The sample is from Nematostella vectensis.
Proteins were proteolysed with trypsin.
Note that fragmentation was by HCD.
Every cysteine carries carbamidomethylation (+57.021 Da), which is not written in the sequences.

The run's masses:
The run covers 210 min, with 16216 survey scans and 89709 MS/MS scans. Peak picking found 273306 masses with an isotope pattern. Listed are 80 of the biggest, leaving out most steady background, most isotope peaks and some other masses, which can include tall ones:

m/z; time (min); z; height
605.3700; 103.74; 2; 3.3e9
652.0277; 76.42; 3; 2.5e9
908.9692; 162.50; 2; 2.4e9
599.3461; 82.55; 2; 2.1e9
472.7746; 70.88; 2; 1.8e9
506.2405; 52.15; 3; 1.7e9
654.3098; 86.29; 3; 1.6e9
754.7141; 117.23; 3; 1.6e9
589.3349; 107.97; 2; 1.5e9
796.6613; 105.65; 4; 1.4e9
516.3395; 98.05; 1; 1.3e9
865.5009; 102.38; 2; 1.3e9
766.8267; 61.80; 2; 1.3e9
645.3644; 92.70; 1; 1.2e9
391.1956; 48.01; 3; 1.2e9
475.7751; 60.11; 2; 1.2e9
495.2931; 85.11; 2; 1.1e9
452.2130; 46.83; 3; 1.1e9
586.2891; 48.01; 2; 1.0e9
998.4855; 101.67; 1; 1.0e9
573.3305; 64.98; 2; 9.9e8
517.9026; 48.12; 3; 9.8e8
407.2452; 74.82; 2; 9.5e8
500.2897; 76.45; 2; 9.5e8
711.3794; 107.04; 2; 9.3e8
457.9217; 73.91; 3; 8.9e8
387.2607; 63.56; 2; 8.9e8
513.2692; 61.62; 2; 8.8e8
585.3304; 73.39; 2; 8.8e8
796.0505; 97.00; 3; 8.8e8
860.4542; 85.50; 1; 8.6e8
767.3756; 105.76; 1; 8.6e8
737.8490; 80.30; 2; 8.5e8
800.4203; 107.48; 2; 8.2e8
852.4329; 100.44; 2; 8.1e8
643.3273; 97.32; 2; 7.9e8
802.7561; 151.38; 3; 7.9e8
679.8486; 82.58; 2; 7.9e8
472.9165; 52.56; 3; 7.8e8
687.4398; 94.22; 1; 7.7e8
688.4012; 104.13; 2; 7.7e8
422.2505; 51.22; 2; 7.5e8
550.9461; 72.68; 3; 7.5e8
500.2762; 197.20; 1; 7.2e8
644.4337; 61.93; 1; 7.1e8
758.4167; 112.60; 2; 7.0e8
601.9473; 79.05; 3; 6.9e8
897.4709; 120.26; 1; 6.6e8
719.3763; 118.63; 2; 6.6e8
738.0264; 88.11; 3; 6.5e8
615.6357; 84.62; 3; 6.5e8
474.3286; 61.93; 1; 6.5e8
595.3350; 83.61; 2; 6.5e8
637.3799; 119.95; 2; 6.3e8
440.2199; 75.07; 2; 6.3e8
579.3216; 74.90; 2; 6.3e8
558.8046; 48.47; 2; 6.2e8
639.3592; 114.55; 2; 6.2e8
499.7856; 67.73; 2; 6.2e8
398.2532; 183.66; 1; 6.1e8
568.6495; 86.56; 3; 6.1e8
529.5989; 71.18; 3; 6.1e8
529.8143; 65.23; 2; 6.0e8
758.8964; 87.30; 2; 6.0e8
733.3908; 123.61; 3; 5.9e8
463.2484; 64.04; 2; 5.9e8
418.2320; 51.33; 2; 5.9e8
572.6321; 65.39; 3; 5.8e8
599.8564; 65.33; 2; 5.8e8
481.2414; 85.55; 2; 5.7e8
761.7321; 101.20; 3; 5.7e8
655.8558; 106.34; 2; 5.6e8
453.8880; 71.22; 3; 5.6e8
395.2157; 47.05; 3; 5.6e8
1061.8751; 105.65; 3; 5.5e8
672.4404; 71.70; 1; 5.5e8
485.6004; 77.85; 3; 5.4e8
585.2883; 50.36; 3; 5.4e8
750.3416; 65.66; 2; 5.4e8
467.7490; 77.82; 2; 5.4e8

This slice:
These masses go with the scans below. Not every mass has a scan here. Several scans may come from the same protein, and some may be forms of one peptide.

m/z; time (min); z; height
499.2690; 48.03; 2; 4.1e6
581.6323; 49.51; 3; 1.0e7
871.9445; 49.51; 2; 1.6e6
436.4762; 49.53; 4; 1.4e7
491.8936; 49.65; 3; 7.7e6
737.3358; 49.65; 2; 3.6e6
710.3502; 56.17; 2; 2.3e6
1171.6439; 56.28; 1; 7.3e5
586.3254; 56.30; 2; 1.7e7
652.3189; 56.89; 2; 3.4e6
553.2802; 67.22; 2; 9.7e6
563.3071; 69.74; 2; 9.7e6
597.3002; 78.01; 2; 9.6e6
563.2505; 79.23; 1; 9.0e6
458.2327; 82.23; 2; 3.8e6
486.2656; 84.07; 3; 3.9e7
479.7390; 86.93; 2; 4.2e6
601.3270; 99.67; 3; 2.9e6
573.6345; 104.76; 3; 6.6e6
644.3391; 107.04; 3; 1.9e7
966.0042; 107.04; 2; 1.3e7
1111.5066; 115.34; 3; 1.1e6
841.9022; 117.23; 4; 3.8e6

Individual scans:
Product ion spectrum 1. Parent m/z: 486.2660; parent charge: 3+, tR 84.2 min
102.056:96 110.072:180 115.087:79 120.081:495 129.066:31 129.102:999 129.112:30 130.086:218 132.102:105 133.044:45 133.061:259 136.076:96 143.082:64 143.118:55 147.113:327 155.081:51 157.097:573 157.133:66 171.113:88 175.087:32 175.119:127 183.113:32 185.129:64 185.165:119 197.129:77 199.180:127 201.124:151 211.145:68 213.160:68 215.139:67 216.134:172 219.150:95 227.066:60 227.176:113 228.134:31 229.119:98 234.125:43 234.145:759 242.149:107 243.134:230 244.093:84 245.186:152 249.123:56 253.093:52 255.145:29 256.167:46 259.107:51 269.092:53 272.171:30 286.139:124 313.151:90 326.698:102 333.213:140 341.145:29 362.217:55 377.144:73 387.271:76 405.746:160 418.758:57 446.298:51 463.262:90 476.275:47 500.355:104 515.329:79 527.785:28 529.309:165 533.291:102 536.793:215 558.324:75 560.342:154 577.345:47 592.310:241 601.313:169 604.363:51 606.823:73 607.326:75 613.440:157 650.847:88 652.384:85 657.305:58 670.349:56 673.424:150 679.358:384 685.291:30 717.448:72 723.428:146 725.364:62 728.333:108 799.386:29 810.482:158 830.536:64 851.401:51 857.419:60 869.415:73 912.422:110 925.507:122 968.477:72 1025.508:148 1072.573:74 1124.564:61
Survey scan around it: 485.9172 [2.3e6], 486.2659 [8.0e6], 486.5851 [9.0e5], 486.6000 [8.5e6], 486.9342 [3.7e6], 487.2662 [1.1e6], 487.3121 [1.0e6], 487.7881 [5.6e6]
Sequence: VGVEFDHLNLVSK
ID confidence: 99%
Competing matches: n/a
Ion assignments: Imm-E = 102.056, Imm-H = 110.072, Imm-F = 120.081, a2 = 129.102, y1-NH3 = 130.086, y1 = 147.113, b2 = 157.097, LV-CO internal = 185.165, VE-CO internal = 201.124, LV internal = 213.160, y4-NH3^2+ = 215.139, y2-H2O = 216.134, LN internal = 228.134, VE internal = 229.119, y2 = 234.145, DH internal = 253.093, b3 = 256.167, GVE internal = 286.139, y3 = 333.213, y7^2+ = 405.746, y4 = 446.298, y8^2+ = 463.262, y9-H2O^2+ = 527.785, y9^2+ = 536.793, y5 = 560.342, y10-H2O^2+ = 592.310, y10^2+ = 601.313, y11^2+ = 650.847, y12-H2O^2+ = 670.349, y6 = 673.424, y12^2+ = 679.358, y7 = 810.482, y8 = 925.507, y9 = 1072.573, b10 = 1124.564

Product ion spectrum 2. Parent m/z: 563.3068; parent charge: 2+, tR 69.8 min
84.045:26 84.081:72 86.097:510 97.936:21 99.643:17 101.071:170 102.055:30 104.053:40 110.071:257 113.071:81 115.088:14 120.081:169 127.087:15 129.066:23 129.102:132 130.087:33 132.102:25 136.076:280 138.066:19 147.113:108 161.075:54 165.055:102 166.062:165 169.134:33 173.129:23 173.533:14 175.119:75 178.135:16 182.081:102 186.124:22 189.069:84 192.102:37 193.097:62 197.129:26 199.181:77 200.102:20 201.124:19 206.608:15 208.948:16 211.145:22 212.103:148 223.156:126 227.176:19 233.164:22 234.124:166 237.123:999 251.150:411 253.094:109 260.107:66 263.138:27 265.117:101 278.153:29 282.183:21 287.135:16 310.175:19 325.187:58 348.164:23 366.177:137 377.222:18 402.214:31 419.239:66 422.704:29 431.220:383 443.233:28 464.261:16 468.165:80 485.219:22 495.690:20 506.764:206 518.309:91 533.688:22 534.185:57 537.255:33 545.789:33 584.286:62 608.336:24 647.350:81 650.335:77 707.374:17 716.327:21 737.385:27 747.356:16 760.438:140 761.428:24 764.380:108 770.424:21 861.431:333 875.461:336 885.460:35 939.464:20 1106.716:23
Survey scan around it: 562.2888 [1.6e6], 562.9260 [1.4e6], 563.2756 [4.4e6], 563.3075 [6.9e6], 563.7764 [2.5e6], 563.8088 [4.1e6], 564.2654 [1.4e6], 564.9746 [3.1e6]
Sequence: LHDIEVPFR
ID confidence: 99%
Competing matches: n/a
Ion assignments: Imm-E-H2O = 84.045, Imm-L/I = 86.097, Imm-E = 102.055, Imm-H = 110.071, Imm-F = 120.081, y1 = 175.119, a2 = 223.156, b2 = 251.150, b3-H2O = 348.164, b3 = 366.177, y3-NH3 = 402.214, y3 = 419.239, y8^2+ = 506.764, y4 = 518.309, y5 = 647.350, b6 = 707.374, y6 = 760.438, y7 = 875.461

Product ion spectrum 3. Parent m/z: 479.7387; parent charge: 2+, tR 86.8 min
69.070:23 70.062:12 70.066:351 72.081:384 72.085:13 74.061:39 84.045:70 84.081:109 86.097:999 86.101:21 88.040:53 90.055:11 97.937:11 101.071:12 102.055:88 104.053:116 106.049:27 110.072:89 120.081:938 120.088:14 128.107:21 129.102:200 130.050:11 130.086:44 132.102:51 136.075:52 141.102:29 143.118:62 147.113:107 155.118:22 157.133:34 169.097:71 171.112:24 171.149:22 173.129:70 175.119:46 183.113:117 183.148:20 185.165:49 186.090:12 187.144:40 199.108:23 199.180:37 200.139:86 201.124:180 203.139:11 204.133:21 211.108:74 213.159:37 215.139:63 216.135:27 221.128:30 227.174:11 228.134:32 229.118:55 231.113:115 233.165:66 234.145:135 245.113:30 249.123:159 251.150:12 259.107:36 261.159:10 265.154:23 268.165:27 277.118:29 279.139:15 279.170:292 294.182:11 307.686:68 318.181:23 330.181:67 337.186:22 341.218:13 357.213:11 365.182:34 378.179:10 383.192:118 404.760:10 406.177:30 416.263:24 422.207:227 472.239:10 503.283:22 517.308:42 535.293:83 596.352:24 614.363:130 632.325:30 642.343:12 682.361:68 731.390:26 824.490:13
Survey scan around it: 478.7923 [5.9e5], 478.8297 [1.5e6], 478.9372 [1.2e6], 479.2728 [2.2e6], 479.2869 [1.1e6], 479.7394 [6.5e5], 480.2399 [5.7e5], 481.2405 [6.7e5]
Sequence: EFFLGMSK
ID confidence: 99%
Competing matches: n/a
Ion assignments: Imm-E-H2O = 84.045, Imm-K-NH3 = 84.081, Imm-L/I = 86.097, a1 = 102.055, Imm-M = 104.053, Imm-F = 120.081, y1-H2O = 129.102, y1-NH3 = 130.086, LG-CO internal = 143.118, y1 = 147.113, LG internal = 171.112, y2-H2O = 216.135, FL-CO internal = 233.165, y2 = 234.145, a2 = 249.123, b2-H2O = 259.107, FL internal = 261.159, b2 = 277.118, FLG internal = 318.181, y3 = 365.182, b3-H2O = 406.177, y4 = 422.207, y5 = 535.293, y6 = 682.361

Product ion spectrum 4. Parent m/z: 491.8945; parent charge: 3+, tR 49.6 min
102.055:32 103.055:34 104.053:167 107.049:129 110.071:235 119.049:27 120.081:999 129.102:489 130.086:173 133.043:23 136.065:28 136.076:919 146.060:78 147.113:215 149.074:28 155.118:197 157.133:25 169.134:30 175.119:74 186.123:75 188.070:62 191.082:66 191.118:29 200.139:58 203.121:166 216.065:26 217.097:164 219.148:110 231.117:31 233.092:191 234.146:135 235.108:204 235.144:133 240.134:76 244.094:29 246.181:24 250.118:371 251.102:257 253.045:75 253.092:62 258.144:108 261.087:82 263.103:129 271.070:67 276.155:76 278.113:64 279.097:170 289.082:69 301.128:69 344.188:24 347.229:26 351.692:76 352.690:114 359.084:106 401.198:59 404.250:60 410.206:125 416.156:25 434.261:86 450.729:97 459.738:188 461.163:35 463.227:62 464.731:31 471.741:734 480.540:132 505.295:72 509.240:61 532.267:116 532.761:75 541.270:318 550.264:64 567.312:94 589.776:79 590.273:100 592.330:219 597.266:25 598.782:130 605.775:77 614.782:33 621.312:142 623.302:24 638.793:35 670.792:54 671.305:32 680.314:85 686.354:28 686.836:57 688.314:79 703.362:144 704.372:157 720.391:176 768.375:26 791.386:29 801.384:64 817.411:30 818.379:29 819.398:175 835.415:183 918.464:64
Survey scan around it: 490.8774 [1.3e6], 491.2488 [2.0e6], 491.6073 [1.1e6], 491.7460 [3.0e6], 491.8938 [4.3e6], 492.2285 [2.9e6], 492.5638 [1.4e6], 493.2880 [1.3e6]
Sequence: NYDYVDHYKEK
ID confidence: 99%
Competing matches: n/a
Ion assignments: Imm-E = 102.055, Imm-H = 110.071, y1-H2O = 129.102, y1-NH3 = 130.086, Imm-Y = 136.076, y1 = 147.113, a2 = 250.118, y2-H2O = 258.144, b2-NH3 = 261.087, y2 = 276.155, b2 = 278.113, y5^2+ = 352.690, y6-H2O^2+ = 401.198, y3 = 404.250, y6^2+ = 410.206, DHY internal = 416.156, y7-H2O^2+ = 450.729, y7^2+ = 459.738, y8-H2O^2+ = 532.267, y8-NH3^2+ = 532.761, y8^2+ = 541.270, y4 = 567.312, y9-H2O^2+ = 589.776, y9-NH3^2+ = 590.273, y9^2+ = 598.782, y10-H2O^2+ = 671.305, y10^2+ = 680.314, y5 = 704.372, y6-H2O = 801.384, y6 = 819.398, y7 = 918.464

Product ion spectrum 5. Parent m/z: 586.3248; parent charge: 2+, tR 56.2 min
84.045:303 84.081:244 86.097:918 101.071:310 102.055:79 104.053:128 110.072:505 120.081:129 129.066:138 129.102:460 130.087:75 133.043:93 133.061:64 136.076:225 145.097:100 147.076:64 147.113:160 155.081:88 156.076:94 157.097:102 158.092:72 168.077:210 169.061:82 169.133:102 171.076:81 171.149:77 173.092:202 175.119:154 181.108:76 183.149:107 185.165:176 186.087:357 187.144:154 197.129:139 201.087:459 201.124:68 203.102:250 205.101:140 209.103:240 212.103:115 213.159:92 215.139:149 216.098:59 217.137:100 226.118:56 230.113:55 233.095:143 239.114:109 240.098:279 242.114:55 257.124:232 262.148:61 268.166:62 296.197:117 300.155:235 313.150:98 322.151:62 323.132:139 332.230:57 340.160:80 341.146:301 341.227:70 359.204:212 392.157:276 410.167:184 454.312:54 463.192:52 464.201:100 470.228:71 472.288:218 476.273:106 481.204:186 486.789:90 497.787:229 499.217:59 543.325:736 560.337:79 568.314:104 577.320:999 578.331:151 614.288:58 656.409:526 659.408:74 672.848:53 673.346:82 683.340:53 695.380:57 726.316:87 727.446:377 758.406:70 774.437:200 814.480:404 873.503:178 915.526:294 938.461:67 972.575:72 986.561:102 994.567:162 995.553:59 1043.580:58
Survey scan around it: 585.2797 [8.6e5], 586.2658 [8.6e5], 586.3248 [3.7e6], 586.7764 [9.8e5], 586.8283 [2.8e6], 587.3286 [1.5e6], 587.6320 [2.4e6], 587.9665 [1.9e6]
Sequence: QGATSAIALRPS
ID confidence: 99%
Competing matches: n/a
Ion assignments: Imm-Q-NH3 = 84.045, Imm-L/I = 86.097, a1 = 101.071, GA internal = 129.066, AT-CO internal = 145.097, AT-H2O internal = 155.081, a2 = 158.092, b2-H2O = 168.077, b2-NH3 = 169.061, AT internal = 173.092, b2 = 186.087, y2 = 203.102, GAT-H2O internal = 212.103, GAT internal = 230.113, b3-H2O = 239.114, b3-NH3 = 240.098, b3 = 257.124, b4-H2O = 340.160, b4-NH3 = 341.146, y3 = 359.204, IALR internal = 454.312, y4 = 472.288, b10-H2O^2+ = 476.273, b6-NH3 = 499.217, y5 = 543.325, precursor-H2O^2+ = 577.320, y6 = 656.409, b8-NH3 = 683.340, y7 = 727.446, y8 = 814.480, y9 = 915.526, y10 = 986.561, y11 = 1043.580

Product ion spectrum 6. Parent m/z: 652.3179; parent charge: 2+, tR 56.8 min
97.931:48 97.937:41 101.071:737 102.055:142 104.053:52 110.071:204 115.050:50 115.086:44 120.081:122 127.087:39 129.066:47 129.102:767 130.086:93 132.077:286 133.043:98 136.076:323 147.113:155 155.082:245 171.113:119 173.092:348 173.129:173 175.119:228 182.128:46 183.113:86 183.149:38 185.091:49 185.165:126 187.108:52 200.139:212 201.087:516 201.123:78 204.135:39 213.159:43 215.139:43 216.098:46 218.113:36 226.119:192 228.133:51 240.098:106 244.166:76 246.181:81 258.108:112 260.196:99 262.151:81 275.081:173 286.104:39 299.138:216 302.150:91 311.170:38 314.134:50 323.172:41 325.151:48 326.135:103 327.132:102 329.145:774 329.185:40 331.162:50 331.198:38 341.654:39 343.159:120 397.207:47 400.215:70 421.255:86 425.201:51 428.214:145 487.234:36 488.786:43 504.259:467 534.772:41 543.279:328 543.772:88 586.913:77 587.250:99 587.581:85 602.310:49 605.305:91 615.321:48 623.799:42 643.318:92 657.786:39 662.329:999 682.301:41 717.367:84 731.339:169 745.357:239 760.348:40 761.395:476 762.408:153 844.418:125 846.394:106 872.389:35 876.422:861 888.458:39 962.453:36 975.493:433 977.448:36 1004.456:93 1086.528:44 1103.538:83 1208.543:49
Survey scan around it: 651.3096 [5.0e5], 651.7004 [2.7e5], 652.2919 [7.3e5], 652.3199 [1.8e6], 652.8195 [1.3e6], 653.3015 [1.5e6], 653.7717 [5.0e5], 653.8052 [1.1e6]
Sequence: AEQVDVGTPTMR
ID confidence: 99%
Competing matches: n/a
Ion assignments: Imm-Q = 101.071, Imm-E = 102.055, Imm-M = 104.053, a2 = 173.092, y1 = 175.119, QV-CO internal = 200.139, b2 = 201.087, QV internal = 228.133, EQ-H2O internal = 240.098, EQ internal = 258.108, b3 = 329.145, QVD internal = 343.159, b4 = 428.214, y4-NH3 = 487.234, y4 = 504.259, y10-H2O^2+ = 543.279, y10-NH3^2+ = 543.772, y5 = 605.305, precursor-H2O^2+ = 643.318, y6 = 662.329, b7-NH3 = 682.301, y7 = 761.395, y8 = 876.422, y9 = 975.493, y10-NH3 = 1086.528, y10 = 1103.538

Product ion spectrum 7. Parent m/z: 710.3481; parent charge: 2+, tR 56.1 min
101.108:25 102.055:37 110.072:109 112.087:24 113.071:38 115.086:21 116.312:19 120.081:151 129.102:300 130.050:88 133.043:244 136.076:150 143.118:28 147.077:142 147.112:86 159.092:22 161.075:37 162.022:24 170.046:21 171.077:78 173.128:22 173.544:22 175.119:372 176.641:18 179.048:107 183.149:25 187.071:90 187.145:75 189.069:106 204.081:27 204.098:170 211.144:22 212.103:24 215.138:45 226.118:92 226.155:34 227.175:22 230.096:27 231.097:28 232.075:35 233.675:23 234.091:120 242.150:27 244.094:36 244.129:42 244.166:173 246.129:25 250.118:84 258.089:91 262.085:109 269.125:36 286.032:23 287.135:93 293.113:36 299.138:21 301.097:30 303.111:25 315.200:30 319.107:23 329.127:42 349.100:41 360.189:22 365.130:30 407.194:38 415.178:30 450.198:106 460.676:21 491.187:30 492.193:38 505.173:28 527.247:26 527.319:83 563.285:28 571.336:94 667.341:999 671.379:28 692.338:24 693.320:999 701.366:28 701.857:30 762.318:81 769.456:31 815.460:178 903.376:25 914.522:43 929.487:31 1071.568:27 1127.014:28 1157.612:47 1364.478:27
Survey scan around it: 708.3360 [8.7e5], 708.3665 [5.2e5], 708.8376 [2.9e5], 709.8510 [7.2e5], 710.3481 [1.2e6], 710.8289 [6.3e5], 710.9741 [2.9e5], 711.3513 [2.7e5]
Sequence: no peptide assigned

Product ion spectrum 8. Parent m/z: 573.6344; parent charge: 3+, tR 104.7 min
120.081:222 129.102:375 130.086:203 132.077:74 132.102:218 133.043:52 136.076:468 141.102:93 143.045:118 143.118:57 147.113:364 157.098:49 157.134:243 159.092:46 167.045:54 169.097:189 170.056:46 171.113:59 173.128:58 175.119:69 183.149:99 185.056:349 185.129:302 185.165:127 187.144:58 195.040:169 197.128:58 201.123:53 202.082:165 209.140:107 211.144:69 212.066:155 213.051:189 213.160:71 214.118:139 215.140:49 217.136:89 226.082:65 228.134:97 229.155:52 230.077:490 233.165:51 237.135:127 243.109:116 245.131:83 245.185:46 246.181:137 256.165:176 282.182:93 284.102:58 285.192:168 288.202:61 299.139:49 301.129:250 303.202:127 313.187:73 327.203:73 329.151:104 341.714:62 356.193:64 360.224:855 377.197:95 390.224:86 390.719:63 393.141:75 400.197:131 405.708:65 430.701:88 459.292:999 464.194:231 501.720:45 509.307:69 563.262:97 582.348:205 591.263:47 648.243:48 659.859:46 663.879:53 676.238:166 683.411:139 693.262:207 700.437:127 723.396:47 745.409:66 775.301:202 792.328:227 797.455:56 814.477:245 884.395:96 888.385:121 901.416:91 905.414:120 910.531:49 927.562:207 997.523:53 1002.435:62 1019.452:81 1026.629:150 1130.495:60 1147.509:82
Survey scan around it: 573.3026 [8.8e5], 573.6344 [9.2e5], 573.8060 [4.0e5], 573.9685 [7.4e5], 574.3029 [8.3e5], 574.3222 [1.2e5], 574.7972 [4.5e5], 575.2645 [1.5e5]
Sequence: DNYYHVINQLVGGVK
ID confidence: 99%
Competing matches: n/a
Ion assignments: y1-H2O = 129.102, y1-NH3 = 130.086, Imm-Y = 136.076, y1 = 147.113, VG internal = 157.098, VI-CO internal = 185.165, a2 = 202.082, HV-CO internal = 209.140, b2-H2O = 212.066, b2-NH3 = 213.051, VI internal = 213.160, VGG internal = 214.118, IN internal = 228.134, y2-NH3 = 229.155, b2 = 230.077, HV internal = 237.135, NQ internal = 243.109, y2 = 246.181, y3-H2O = 285.192, YH internal = 301.129, y3 = 303.202, VGGV internal = 313.187, VIN internal = 327.203, INQ internal = 356.193, y4 = 360.224, b3 = 393.141, YHV internal = 400.197, y5 = 459.292, YYH internal = 464.194, b8-NH3^2+ = 501.720, YYHV internal = 563.262, y11^2+ = 582.348, y12^2+ = 663.879, b5-NH3 = 676.238, y7-NH3 = 683.411, b5 = 693.262, y7 = 700.437, y13^2+ = 745.409, b6-NH3 = 775.301, b6 = 792.328, y8-NH3 = 797.455, y8 = 814.477, b7-NH3 = 888.385, b7 = 905.414, y9-NH3 = 910.531, y9 = 927.562, b8-NH3 = 1002.435, b8 = 1019.452, y10 = 1026.629, b9-NH3 = 1130.495, b9 = 1147.509

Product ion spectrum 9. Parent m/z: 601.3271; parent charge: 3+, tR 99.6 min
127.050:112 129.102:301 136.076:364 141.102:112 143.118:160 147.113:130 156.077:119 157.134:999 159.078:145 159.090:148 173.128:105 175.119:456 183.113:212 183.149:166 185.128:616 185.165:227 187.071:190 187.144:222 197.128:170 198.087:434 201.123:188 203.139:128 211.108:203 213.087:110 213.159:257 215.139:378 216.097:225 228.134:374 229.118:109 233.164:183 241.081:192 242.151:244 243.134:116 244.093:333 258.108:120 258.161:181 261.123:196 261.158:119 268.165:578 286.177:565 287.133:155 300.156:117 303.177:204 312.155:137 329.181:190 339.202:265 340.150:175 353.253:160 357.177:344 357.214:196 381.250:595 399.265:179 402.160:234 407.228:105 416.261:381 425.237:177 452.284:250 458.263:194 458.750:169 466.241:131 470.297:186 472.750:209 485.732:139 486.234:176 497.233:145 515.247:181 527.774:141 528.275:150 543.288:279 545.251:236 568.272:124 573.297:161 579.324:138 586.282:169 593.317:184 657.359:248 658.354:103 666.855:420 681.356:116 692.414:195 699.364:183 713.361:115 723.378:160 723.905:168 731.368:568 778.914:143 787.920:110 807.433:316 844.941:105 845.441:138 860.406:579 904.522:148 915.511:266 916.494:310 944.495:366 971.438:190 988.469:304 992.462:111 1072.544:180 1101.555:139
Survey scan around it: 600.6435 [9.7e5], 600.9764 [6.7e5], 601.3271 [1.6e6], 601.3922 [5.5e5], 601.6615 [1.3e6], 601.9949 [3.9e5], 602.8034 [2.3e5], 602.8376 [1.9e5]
Sequence: LNEIFLQHDLLQYR
ID confidence: 99%
Competing matches: n/a
Ion assignments: Imm-Y = 136.076, y1 = 175.119, b2-NH3 = 211.108, b2 = 228.134, a3 = 329.181, b3-NH3 = 340.150, b3 = 357.177, y3 = 466.241, y7^2+ = 472.750, y8-H2O^2+ = 527.774, y8-H2O^2+ 13C = 528.275, y4 = 579.324, y9^2+ = 593.317, y10^2+ = 666.855, y5 = 692.414, y12-H2O^2+ = 778.914, y12^2+ = 787.920, y6 = 807.433, y13^2+ = 844.941, y13^2+ 13C = 845.441, y7 = 944.495, y8 = 1072.544

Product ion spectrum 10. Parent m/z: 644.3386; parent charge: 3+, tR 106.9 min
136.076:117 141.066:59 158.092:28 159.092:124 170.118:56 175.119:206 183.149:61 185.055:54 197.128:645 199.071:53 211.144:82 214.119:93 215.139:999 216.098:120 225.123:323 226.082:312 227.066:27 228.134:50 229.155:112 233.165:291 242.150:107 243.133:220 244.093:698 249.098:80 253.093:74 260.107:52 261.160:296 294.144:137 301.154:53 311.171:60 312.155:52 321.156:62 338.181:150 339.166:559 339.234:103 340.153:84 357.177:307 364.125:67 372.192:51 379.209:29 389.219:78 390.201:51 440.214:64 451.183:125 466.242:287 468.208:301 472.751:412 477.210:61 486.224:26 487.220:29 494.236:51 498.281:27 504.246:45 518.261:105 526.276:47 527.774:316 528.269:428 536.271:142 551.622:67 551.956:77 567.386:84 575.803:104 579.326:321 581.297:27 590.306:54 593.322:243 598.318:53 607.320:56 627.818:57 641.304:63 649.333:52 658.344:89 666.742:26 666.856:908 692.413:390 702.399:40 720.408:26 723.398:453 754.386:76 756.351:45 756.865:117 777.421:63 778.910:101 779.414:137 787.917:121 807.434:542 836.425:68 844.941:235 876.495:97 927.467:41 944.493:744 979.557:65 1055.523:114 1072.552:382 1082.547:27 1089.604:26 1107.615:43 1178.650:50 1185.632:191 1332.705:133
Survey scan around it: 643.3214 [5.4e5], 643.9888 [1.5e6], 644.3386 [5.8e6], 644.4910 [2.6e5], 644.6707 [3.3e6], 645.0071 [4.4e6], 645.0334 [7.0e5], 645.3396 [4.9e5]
Compared with scan 9, the neutral mass is about 129.03 Da heavier. Shared peaks include scan 9's y6, y7, y7^2+, y8, y9^2+, y10^2+, y12^2+ and y13^2+. Moved by the same mass: that scan's b2 to 357.177 (b3 here).
Sequence: ELNEIFLQHDLLQYR
ID confidence: 99%
Competing matches: n/a
Ion assignments: Imm-Y = 136.076, y1-NH3 = 158.092, y1 = 175.119, a2 = 215.139, NE-CO internal = 216.098, b2-H2O = 225.123, NE-H2O internal = 226.082, LN internal = 228.134, IF-CO internal = 233.165, LQ internal = 242.150, b2 = 243.133, NE internal = 244.093, HD internal = 253.093, IF internal = 261.160, y2-NH3 = 321.156, y2 = 338.181, b3-H2O = 339.166, b3-NH3 = 340.153, b3 = 357.177, EIF-H2O internal = 372.192, LQH internal = 379.209, FLQ internal = 389.219, EIF internal = 390.201, y3 = 466.242, b4-H2O = 468.208, y7^2+ = 472.751, b4 = 486.224, LQHD internal = 494.236, NEIF internal = 504.246, FLQH internal = 526.276, y8-H2O^2+ = 527.774, y8-NH3^2+ = 528.269, y4 = 579.326, b5-H2O = 581.297, y9^2+ = 593.322, y10-NH3^2+ = 658.344, y10^2+ = 666.856, y5 = 692.413, y11^2+ = 723.398, y12-H2O^2+ = 778.910, y12-H2O^2+ 13C = 779.414, y12^2+ = 787.917, y6 = 807.434, y13-NH3^2+ = 836.425, y13^2+ = 844.941, y7-NH3 = 927.467, y7 = 944.493, y8-NH3 = 1055.523, y8 = 1072.552, y9 = 1185.632, y10 = 1332.705

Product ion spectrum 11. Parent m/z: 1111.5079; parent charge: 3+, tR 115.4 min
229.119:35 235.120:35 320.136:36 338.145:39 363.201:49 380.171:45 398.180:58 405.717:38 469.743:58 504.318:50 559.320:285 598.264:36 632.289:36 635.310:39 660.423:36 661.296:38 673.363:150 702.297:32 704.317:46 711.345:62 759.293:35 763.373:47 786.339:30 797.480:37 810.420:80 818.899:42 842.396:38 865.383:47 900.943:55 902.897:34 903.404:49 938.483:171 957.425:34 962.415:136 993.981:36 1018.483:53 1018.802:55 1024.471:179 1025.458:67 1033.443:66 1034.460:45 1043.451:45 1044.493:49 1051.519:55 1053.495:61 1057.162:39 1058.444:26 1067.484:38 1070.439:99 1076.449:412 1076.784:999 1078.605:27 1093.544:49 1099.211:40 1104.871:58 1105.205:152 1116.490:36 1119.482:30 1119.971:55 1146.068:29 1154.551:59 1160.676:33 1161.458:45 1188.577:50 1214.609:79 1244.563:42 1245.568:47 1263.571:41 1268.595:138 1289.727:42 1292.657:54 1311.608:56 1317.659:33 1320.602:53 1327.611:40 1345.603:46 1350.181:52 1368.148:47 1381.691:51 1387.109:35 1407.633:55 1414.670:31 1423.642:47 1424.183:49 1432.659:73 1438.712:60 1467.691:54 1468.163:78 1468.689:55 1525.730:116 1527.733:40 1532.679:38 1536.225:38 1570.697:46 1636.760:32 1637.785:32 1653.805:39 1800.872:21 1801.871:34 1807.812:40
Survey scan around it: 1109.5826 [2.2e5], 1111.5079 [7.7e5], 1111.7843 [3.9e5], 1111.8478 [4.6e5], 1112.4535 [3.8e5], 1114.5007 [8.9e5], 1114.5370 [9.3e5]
Sequence: YPHAELMDTWTWFQSGINTDGAHNPVTSR via the M+1 peak
ID confidence: 99%
Competing matches: n/a
Ion assignments: HAE-H2O internal = 320.136, HAE internal = 338.145, y3 = 363.201, b3-H2O = 380.171, b3 = 398.180, y7^2+ = 405.717, y9^2+ = 469.743, y5 = 559.320, b5 = 598.264, y6 = 673.363, b6 = 711.345, y15^2+ = 763.373, y7 = 810.420, y16-NH3^2+ = 818.899, b7 = 842.396, y17^2+ = 900.943, y9 = 938.483, b8 = 957.425, y18^2+ = 993.981, y27^3+ = 1024.471, y19^2+ = 1044.493, y10 = 1053.495, b9 = 1058.444, y11 = 1154.551, b10 = 1244.563, y22^2+ = 1245.568, y12 = 1268.595, b11 = 1345.603, y13 = 1381.691, b24^2+ = 1387.109, y25-NH3^2+ = 1423.642, y14 = 1438.712, y26^2+ = 1467.691, y15 = 1525.730, y27^2+ = 1536.225, b28-NH3^2+ = 1570.697, y16-NH3 = 1636.760, y16 = 1653.805, y17 = 1800.872, y17 13C = 1801.871

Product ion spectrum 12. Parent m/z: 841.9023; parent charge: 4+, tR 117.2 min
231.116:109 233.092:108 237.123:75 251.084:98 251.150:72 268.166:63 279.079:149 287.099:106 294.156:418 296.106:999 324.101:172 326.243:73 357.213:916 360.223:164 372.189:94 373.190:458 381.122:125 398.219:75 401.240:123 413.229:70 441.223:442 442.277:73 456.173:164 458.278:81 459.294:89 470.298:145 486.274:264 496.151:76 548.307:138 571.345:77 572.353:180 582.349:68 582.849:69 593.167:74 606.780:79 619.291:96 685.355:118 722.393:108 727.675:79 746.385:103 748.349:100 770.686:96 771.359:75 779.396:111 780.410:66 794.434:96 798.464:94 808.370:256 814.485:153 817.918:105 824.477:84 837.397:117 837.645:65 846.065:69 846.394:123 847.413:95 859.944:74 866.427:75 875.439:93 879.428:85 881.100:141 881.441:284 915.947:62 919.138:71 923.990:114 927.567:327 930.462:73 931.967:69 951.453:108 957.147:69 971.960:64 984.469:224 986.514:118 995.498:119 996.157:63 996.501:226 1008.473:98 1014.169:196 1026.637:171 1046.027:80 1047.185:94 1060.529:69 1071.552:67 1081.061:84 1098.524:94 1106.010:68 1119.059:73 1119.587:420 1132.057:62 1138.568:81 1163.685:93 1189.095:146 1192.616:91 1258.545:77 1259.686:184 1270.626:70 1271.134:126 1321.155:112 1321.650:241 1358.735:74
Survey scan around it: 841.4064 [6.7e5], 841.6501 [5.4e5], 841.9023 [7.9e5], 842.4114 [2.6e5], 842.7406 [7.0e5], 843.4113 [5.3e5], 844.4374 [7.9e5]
Sequence: CYGDNITYTDWQKDNYYHVINQLVGGVK via the M+1 peak
ID confidence: 98%
Competing matches: n/a
Ion assignments: GDN internal = 287.099, a2 = 296.106, b2 = 324.101, y4 = 360.223, QKD internal = 372.189, b3 = 381.122, y5 = 459.294, b4 = 496.151, y11^2+ = 582.349, y11^2+ 13C = 582.849, b5-NH3 = 593.167, y8 = 814.485, precursor-NH3^4+ = 837.397, precursor-NH3^4+ 13C = 837.645, y21^3+ = 847.413, y15^2+ = 859.944, y22^3+ = 881.100, y22^3+ 13C = 881.441, y16^2+ = 923.990, y9 = 927.567, y26^3+ = 1014.169, y10 = 1026.637, y18^2+ = 1081.061, y19^2+ = 1138.568, y11 = 1163.685, y20^2+ = 1189.095, y21^2+ = 1270.626, y21^2+ 13C = 1271.134, y22^2+ = 1321.155, y22^2+ 13C = 1321.650

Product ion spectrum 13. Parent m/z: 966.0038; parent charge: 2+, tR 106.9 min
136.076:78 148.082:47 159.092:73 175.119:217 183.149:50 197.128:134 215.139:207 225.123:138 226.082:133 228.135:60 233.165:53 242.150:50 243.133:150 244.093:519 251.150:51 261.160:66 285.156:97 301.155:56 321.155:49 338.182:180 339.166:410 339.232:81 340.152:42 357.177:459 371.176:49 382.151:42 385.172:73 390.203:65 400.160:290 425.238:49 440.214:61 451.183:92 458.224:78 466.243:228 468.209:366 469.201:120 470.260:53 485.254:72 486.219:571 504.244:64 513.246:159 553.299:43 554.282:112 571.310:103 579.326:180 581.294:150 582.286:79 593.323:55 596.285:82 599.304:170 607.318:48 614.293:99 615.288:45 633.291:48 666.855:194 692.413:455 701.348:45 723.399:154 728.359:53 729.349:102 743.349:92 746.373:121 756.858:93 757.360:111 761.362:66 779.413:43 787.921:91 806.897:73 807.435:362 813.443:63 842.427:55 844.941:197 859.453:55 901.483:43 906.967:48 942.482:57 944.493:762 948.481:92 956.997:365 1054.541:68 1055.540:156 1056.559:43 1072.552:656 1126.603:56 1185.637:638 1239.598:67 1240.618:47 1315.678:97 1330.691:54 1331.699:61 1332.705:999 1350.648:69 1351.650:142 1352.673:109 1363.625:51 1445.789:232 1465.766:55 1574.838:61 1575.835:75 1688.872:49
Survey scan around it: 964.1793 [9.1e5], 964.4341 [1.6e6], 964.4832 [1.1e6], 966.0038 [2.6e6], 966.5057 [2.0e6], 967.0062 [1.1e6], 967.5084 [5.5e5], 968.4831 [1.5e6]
The same neutral mass as scan 10, at another charge and at about the same time. Shared peaks include that scan's y8, y9, y9^2+, y10, y10^2+, y11^2+, y12^2+ and y13^2+.
Sequence: ELNEIFLQHDLLQYR
ID confidence: 99%
Competing matches: n/a
Ion assignments: Imm-Y = 136.076, y1 = 175.119, a2 = 215.139, b2-H2O = 225.123, NE-H2O internal = 226.082, LN internal = 228.135, IF-CO internal = 233.165, LQ internal = 242.150, b2 = 243.133, NE internal = 244.093, IF internal = 261.160, y2-NH3 = 321.155, y2 = 338.182, b3-H2O = 339.166, b3-NH3 = 340.152, b3 = 357.177, EIF internal = 390.203, a4 = 458.224, y3 = 466.243, b4-H2O = 468.209, LNEI internal = 470.260, b4 = 486.219, NEIF internal = 504.244, b9-NH3^2+ = 554.282, a5 = 571.310, y4 = 579.326, b5-H2O = 581.294, y9^2+ = 593.323, b5 = 599.304, y10^2+ = 666.855, y5 = 692.413, y11^2+ = 723.399, b6-H2O = 728.359, b6-NH3 = 729.349, b6 = 746.373, y12-NH3^2+ = 779.413, y12^2+ = 787.921, y6 = 807.435, b7-NH3 = 842.427, y13^2+ = 844.941, b7 = 859.453, y14^2+ = 901.483, y7 = 944.493, precursor-H2O^2+ = 956.997, y8-H2O = 1054.541, y8 = 1072.552, y9 = 1185.637, b10 = 1239.598, y10-NH3 = 1315.678, y10 = 1332.705, b11 = 1352.673, y11 = 1445.789, b12 = 1465.766, y12 = 1574.838, y12 13C = 1575.835, y13 = 1688.872

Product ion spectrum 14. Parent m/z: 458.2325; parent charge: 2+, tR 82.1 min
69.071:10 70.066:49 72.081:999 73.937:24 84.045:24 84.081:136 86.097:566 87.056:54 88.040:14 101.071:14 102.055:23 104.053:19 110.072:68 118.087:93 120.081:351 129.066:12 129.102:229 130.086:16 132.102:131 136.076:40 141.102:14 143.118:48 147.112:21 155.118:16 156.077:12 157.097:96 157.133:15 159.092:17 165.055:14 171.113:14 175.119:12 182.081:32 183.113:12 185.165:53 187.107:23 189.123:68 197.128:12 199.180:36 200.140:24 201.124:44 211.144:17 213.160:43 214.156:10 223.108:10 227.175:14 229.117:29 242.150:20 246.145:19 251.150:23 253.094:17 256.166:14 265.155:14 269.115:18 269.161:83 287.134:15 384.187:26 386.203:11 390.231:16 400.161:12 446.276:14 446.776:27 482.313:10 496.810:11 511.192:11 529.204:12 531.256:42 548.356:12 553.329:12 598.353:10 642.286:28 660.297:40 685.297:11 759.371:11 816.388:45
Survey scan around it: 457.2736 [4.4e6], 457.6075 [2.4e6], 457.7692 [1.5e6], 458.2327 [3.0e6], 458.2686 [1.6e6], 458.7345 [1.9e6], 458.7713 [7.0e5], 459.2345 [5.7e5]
Relative to scan 1, this peptide measures about 541.33 Da lighter. The peaks in common include scan 1's b2 and b3. Moved by the same mass: that scan's y6 to 132.102 (y1 here), y7 to 269.161 (y2 here), y8 to 384.187 (y3 here), y9 to 531.256 (y4 here).
Sequence: VGVEFDHL
ID confidence: 99%
Competing matches: n/a
Ion assignments: Imm-V = 72.081, Imm-E-H2O = 84.045, Imm-L/I = 86.097, Imm-D = 88.040, Imm-E = 102.055, Imm-H = 110.072, Imm-F = 120.081, a2 = 129.102, y1 = 132.102, b2 = 157.097, VE-CO internal = 201.124, VE internal = 229.117, y2-H2O = 251.150, DH internal = 253.094, b3 = 256.166, y2 = 269.161, y3 = 384.187, FDH internal = 400.161, EFDH internal = 529.204, y4 = 531.256, y5-H2O = 642.286, y5 = 660.297, y6 = 759.371, y7 = 816.388

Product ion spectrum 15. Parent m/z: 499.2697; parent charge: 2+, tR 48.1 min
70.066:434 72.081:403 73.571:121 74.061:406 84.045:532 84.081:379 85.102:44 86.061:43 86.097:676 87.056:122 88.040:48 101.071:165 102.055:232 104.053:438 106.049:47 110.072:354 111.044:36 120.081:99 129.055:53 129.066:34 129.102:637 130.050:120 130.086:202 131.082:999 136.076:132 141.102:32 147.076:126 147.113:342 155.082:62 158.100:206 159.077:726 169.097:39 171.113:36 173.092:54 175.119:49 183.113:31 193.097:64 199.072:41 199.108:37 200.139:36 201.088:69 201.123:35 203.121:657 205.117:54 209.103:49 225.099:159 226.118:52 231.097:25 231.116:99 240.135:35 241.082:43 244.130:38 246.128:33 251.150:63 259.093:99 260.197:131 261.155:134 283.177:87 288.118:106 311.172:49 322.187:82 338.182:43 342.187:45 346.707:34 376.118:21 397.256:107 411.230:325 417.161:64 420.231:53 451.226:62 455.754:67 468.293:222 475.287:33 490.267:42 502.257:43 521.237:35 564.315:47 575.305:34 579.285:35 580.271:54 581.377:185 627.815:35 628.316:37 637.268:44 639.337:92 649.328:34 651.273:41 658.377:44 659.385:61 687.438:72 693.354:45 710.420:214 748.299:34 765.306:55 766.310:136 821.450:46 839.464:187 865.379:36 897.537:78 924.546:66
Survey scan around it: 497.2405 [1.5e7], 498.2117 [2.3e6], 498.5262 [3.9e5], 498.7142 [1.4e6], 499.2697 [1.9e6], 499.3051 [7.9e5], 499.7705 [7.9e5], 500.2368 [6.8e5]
Sequence: SAEEIAHIK
ID confidence: 99%
Competing matches: n/a
Ion assignments: Imm-E-H2O = 84.045, Imm-K-NH3 = 84.081, Imm-L/I = 86.097, Imm-E = 102.055, Imm-H = 110.072, y1-H2O = 129.102, y1-NH3 = 130.086, a2 = 131.082, y1 = 147.113, b2 = 159.077, y2 = 260.197, b3 = 288.118, IAH internal = 322.187, y6-H2O^2+ = 346.707, y3 = 397.256, y7-H2O^2+ = 411.230, b4 = 417.161, y7^2+ = 420.231, EIAH internal = 451.226, y8^2+ = 455.754, y4 = 468.293, precursor-H2O^2+ = 490.267, y5 = 581.377, y6 = 710.420, y7-H2O = 821.450, y7 = 839.464

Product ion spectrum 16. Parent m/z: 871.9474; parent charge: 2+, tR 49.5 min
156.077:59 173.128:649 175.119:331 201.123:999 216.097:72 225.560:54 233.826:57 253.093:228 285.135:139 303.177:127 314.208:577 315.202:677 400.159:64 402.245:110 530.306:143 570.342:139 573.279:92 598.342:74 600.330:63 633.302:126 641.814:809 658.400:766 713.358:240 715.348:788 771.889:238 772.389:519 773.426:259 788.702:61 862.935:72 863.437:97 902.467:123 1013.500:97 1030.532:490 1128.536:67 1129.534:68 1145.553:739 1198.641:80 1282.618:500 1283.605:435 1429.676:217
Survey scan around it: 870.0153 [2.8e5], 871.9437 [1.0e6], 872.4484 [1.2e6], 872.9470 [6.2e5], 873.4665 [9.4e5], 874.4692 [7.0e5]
Sequence: TVLFHDQEDKQVQR
ID confidence: 99%
Competing matches: n/a
Ion assignments: a2 = 173.128, y1 = 175.119, b2 = 201.123, HD internal = 253.093, FH internal = 285.135, y2 = 303.177, b3 = 314.208, FHD internal = 400.159, y3 = 402.245, y4 = 530.306, a5 = 570.342, y9^2+ = 573.279, b5 = 598.342, y10-NH3^2+ = 633.302, y10^2+ = 641.814, y5 = 658.400, b6 = 713.358, y11^2+ = 715.348, y12^2+ = 771.889, y6 = 773.426, precursor-H2O^2+ = 862.935, precursor-NH3^2+ = 863.437, y7 = 902.467, y8-NH3 = 1013.500, y8 = 1030.532, y9-NH3 = 1128.536, y9-NH3 13C = 1129.534, y9 = 1145.553, y10 = 1282.618, y11 = 1429.676

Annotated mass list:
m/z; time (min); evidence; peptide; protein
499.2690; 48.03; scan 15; SAEEIAHIK; Creatinase (A7S5W0)
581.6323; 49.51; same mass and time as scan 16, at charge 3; TVLFHDQEDKQVQR; Uncharacterized protein (A7RGF1)
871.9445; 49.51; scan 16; TVLFHDQEDKQVQR; Uncharacterized protein (A7RGF1)
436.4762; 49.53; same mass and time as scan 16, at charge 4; TVLFHDQEDKQVQR; Uncharacterized protein (A7RGF1)
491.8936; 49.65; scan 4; NYDYVDHYKEK; Uncharacterized protein (A7RGF1)
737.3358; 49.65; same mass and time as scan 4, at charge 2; NYDYVDHYKEK; Uncharacterized protein (A7RGF1)
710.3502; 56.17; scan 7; not assigned; -
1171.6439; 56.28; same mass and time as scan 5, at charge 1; QGATSAIALRPS; Uncharacterized protein (A7RGF1)
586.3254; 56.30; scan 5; QGATSAIALRPS; Uncharacterized protein (A7RGF1)
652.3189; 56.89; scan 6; AEQVDVGTPTMR; Creatinase (A7S5W0)
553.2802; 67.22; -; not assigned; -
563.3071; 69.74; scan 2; LHDIEVPFR; Uncharacterized protein (A7RGF1)
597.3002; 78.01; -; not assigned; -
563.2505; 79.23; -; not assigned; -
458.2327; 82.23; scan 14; VGVEFDHL; Creatinase (A7S5W0)
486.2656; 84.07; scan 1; VGVEFDHLNLVSK; Creatinase (A7S5W0)
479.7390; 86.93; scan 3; EFFLGMSK; Uncharacterized protein (A7RGF1)
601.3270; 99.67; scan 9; LNEIFLQHDLLQYR; Creatinase (A7S5W0)
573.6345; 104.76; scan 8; DNYYHVINQLVGGVK; Creatinase (A7S5W0)
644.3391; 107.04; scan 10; ELNEIFLQHDLLQYR; Creatinase (A7S5W0)
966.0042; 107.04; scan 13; ELNEIFLQHDLLQYR; Creatinase (A7S5W0)
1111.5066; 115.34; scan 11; YPHAELMDTWTWFQSGINTDGAHNPVTSR via the M+1 peak; Creatinase (A7S5W0)
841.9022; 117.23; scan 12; CYGDNITYTDWQKDNYYHVINQLVGGVK via the M+1 peak; Creatinase (A7S5W0)

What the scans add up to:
- Scans 1, 6, 8, 9, 10, 11, 12, 13, 14 and 15: 9 peptides of Creatinase (NEMVEDRAFT_v1g166808, A7S5W0). These scans cover residues 68-95, 97-109, 119-130, 136-144, 186-214 and 281-295 of its 380 residues.
- Scans 2, 3, 4, 5 and 16: 5 peptides of Uncharacterized protein (NEMVEDRAFT_v1g238064, A7RGF1). These scans cover residues 200-207, 266-274, 280-291, 314-324 and 382-395 of its 529 residues.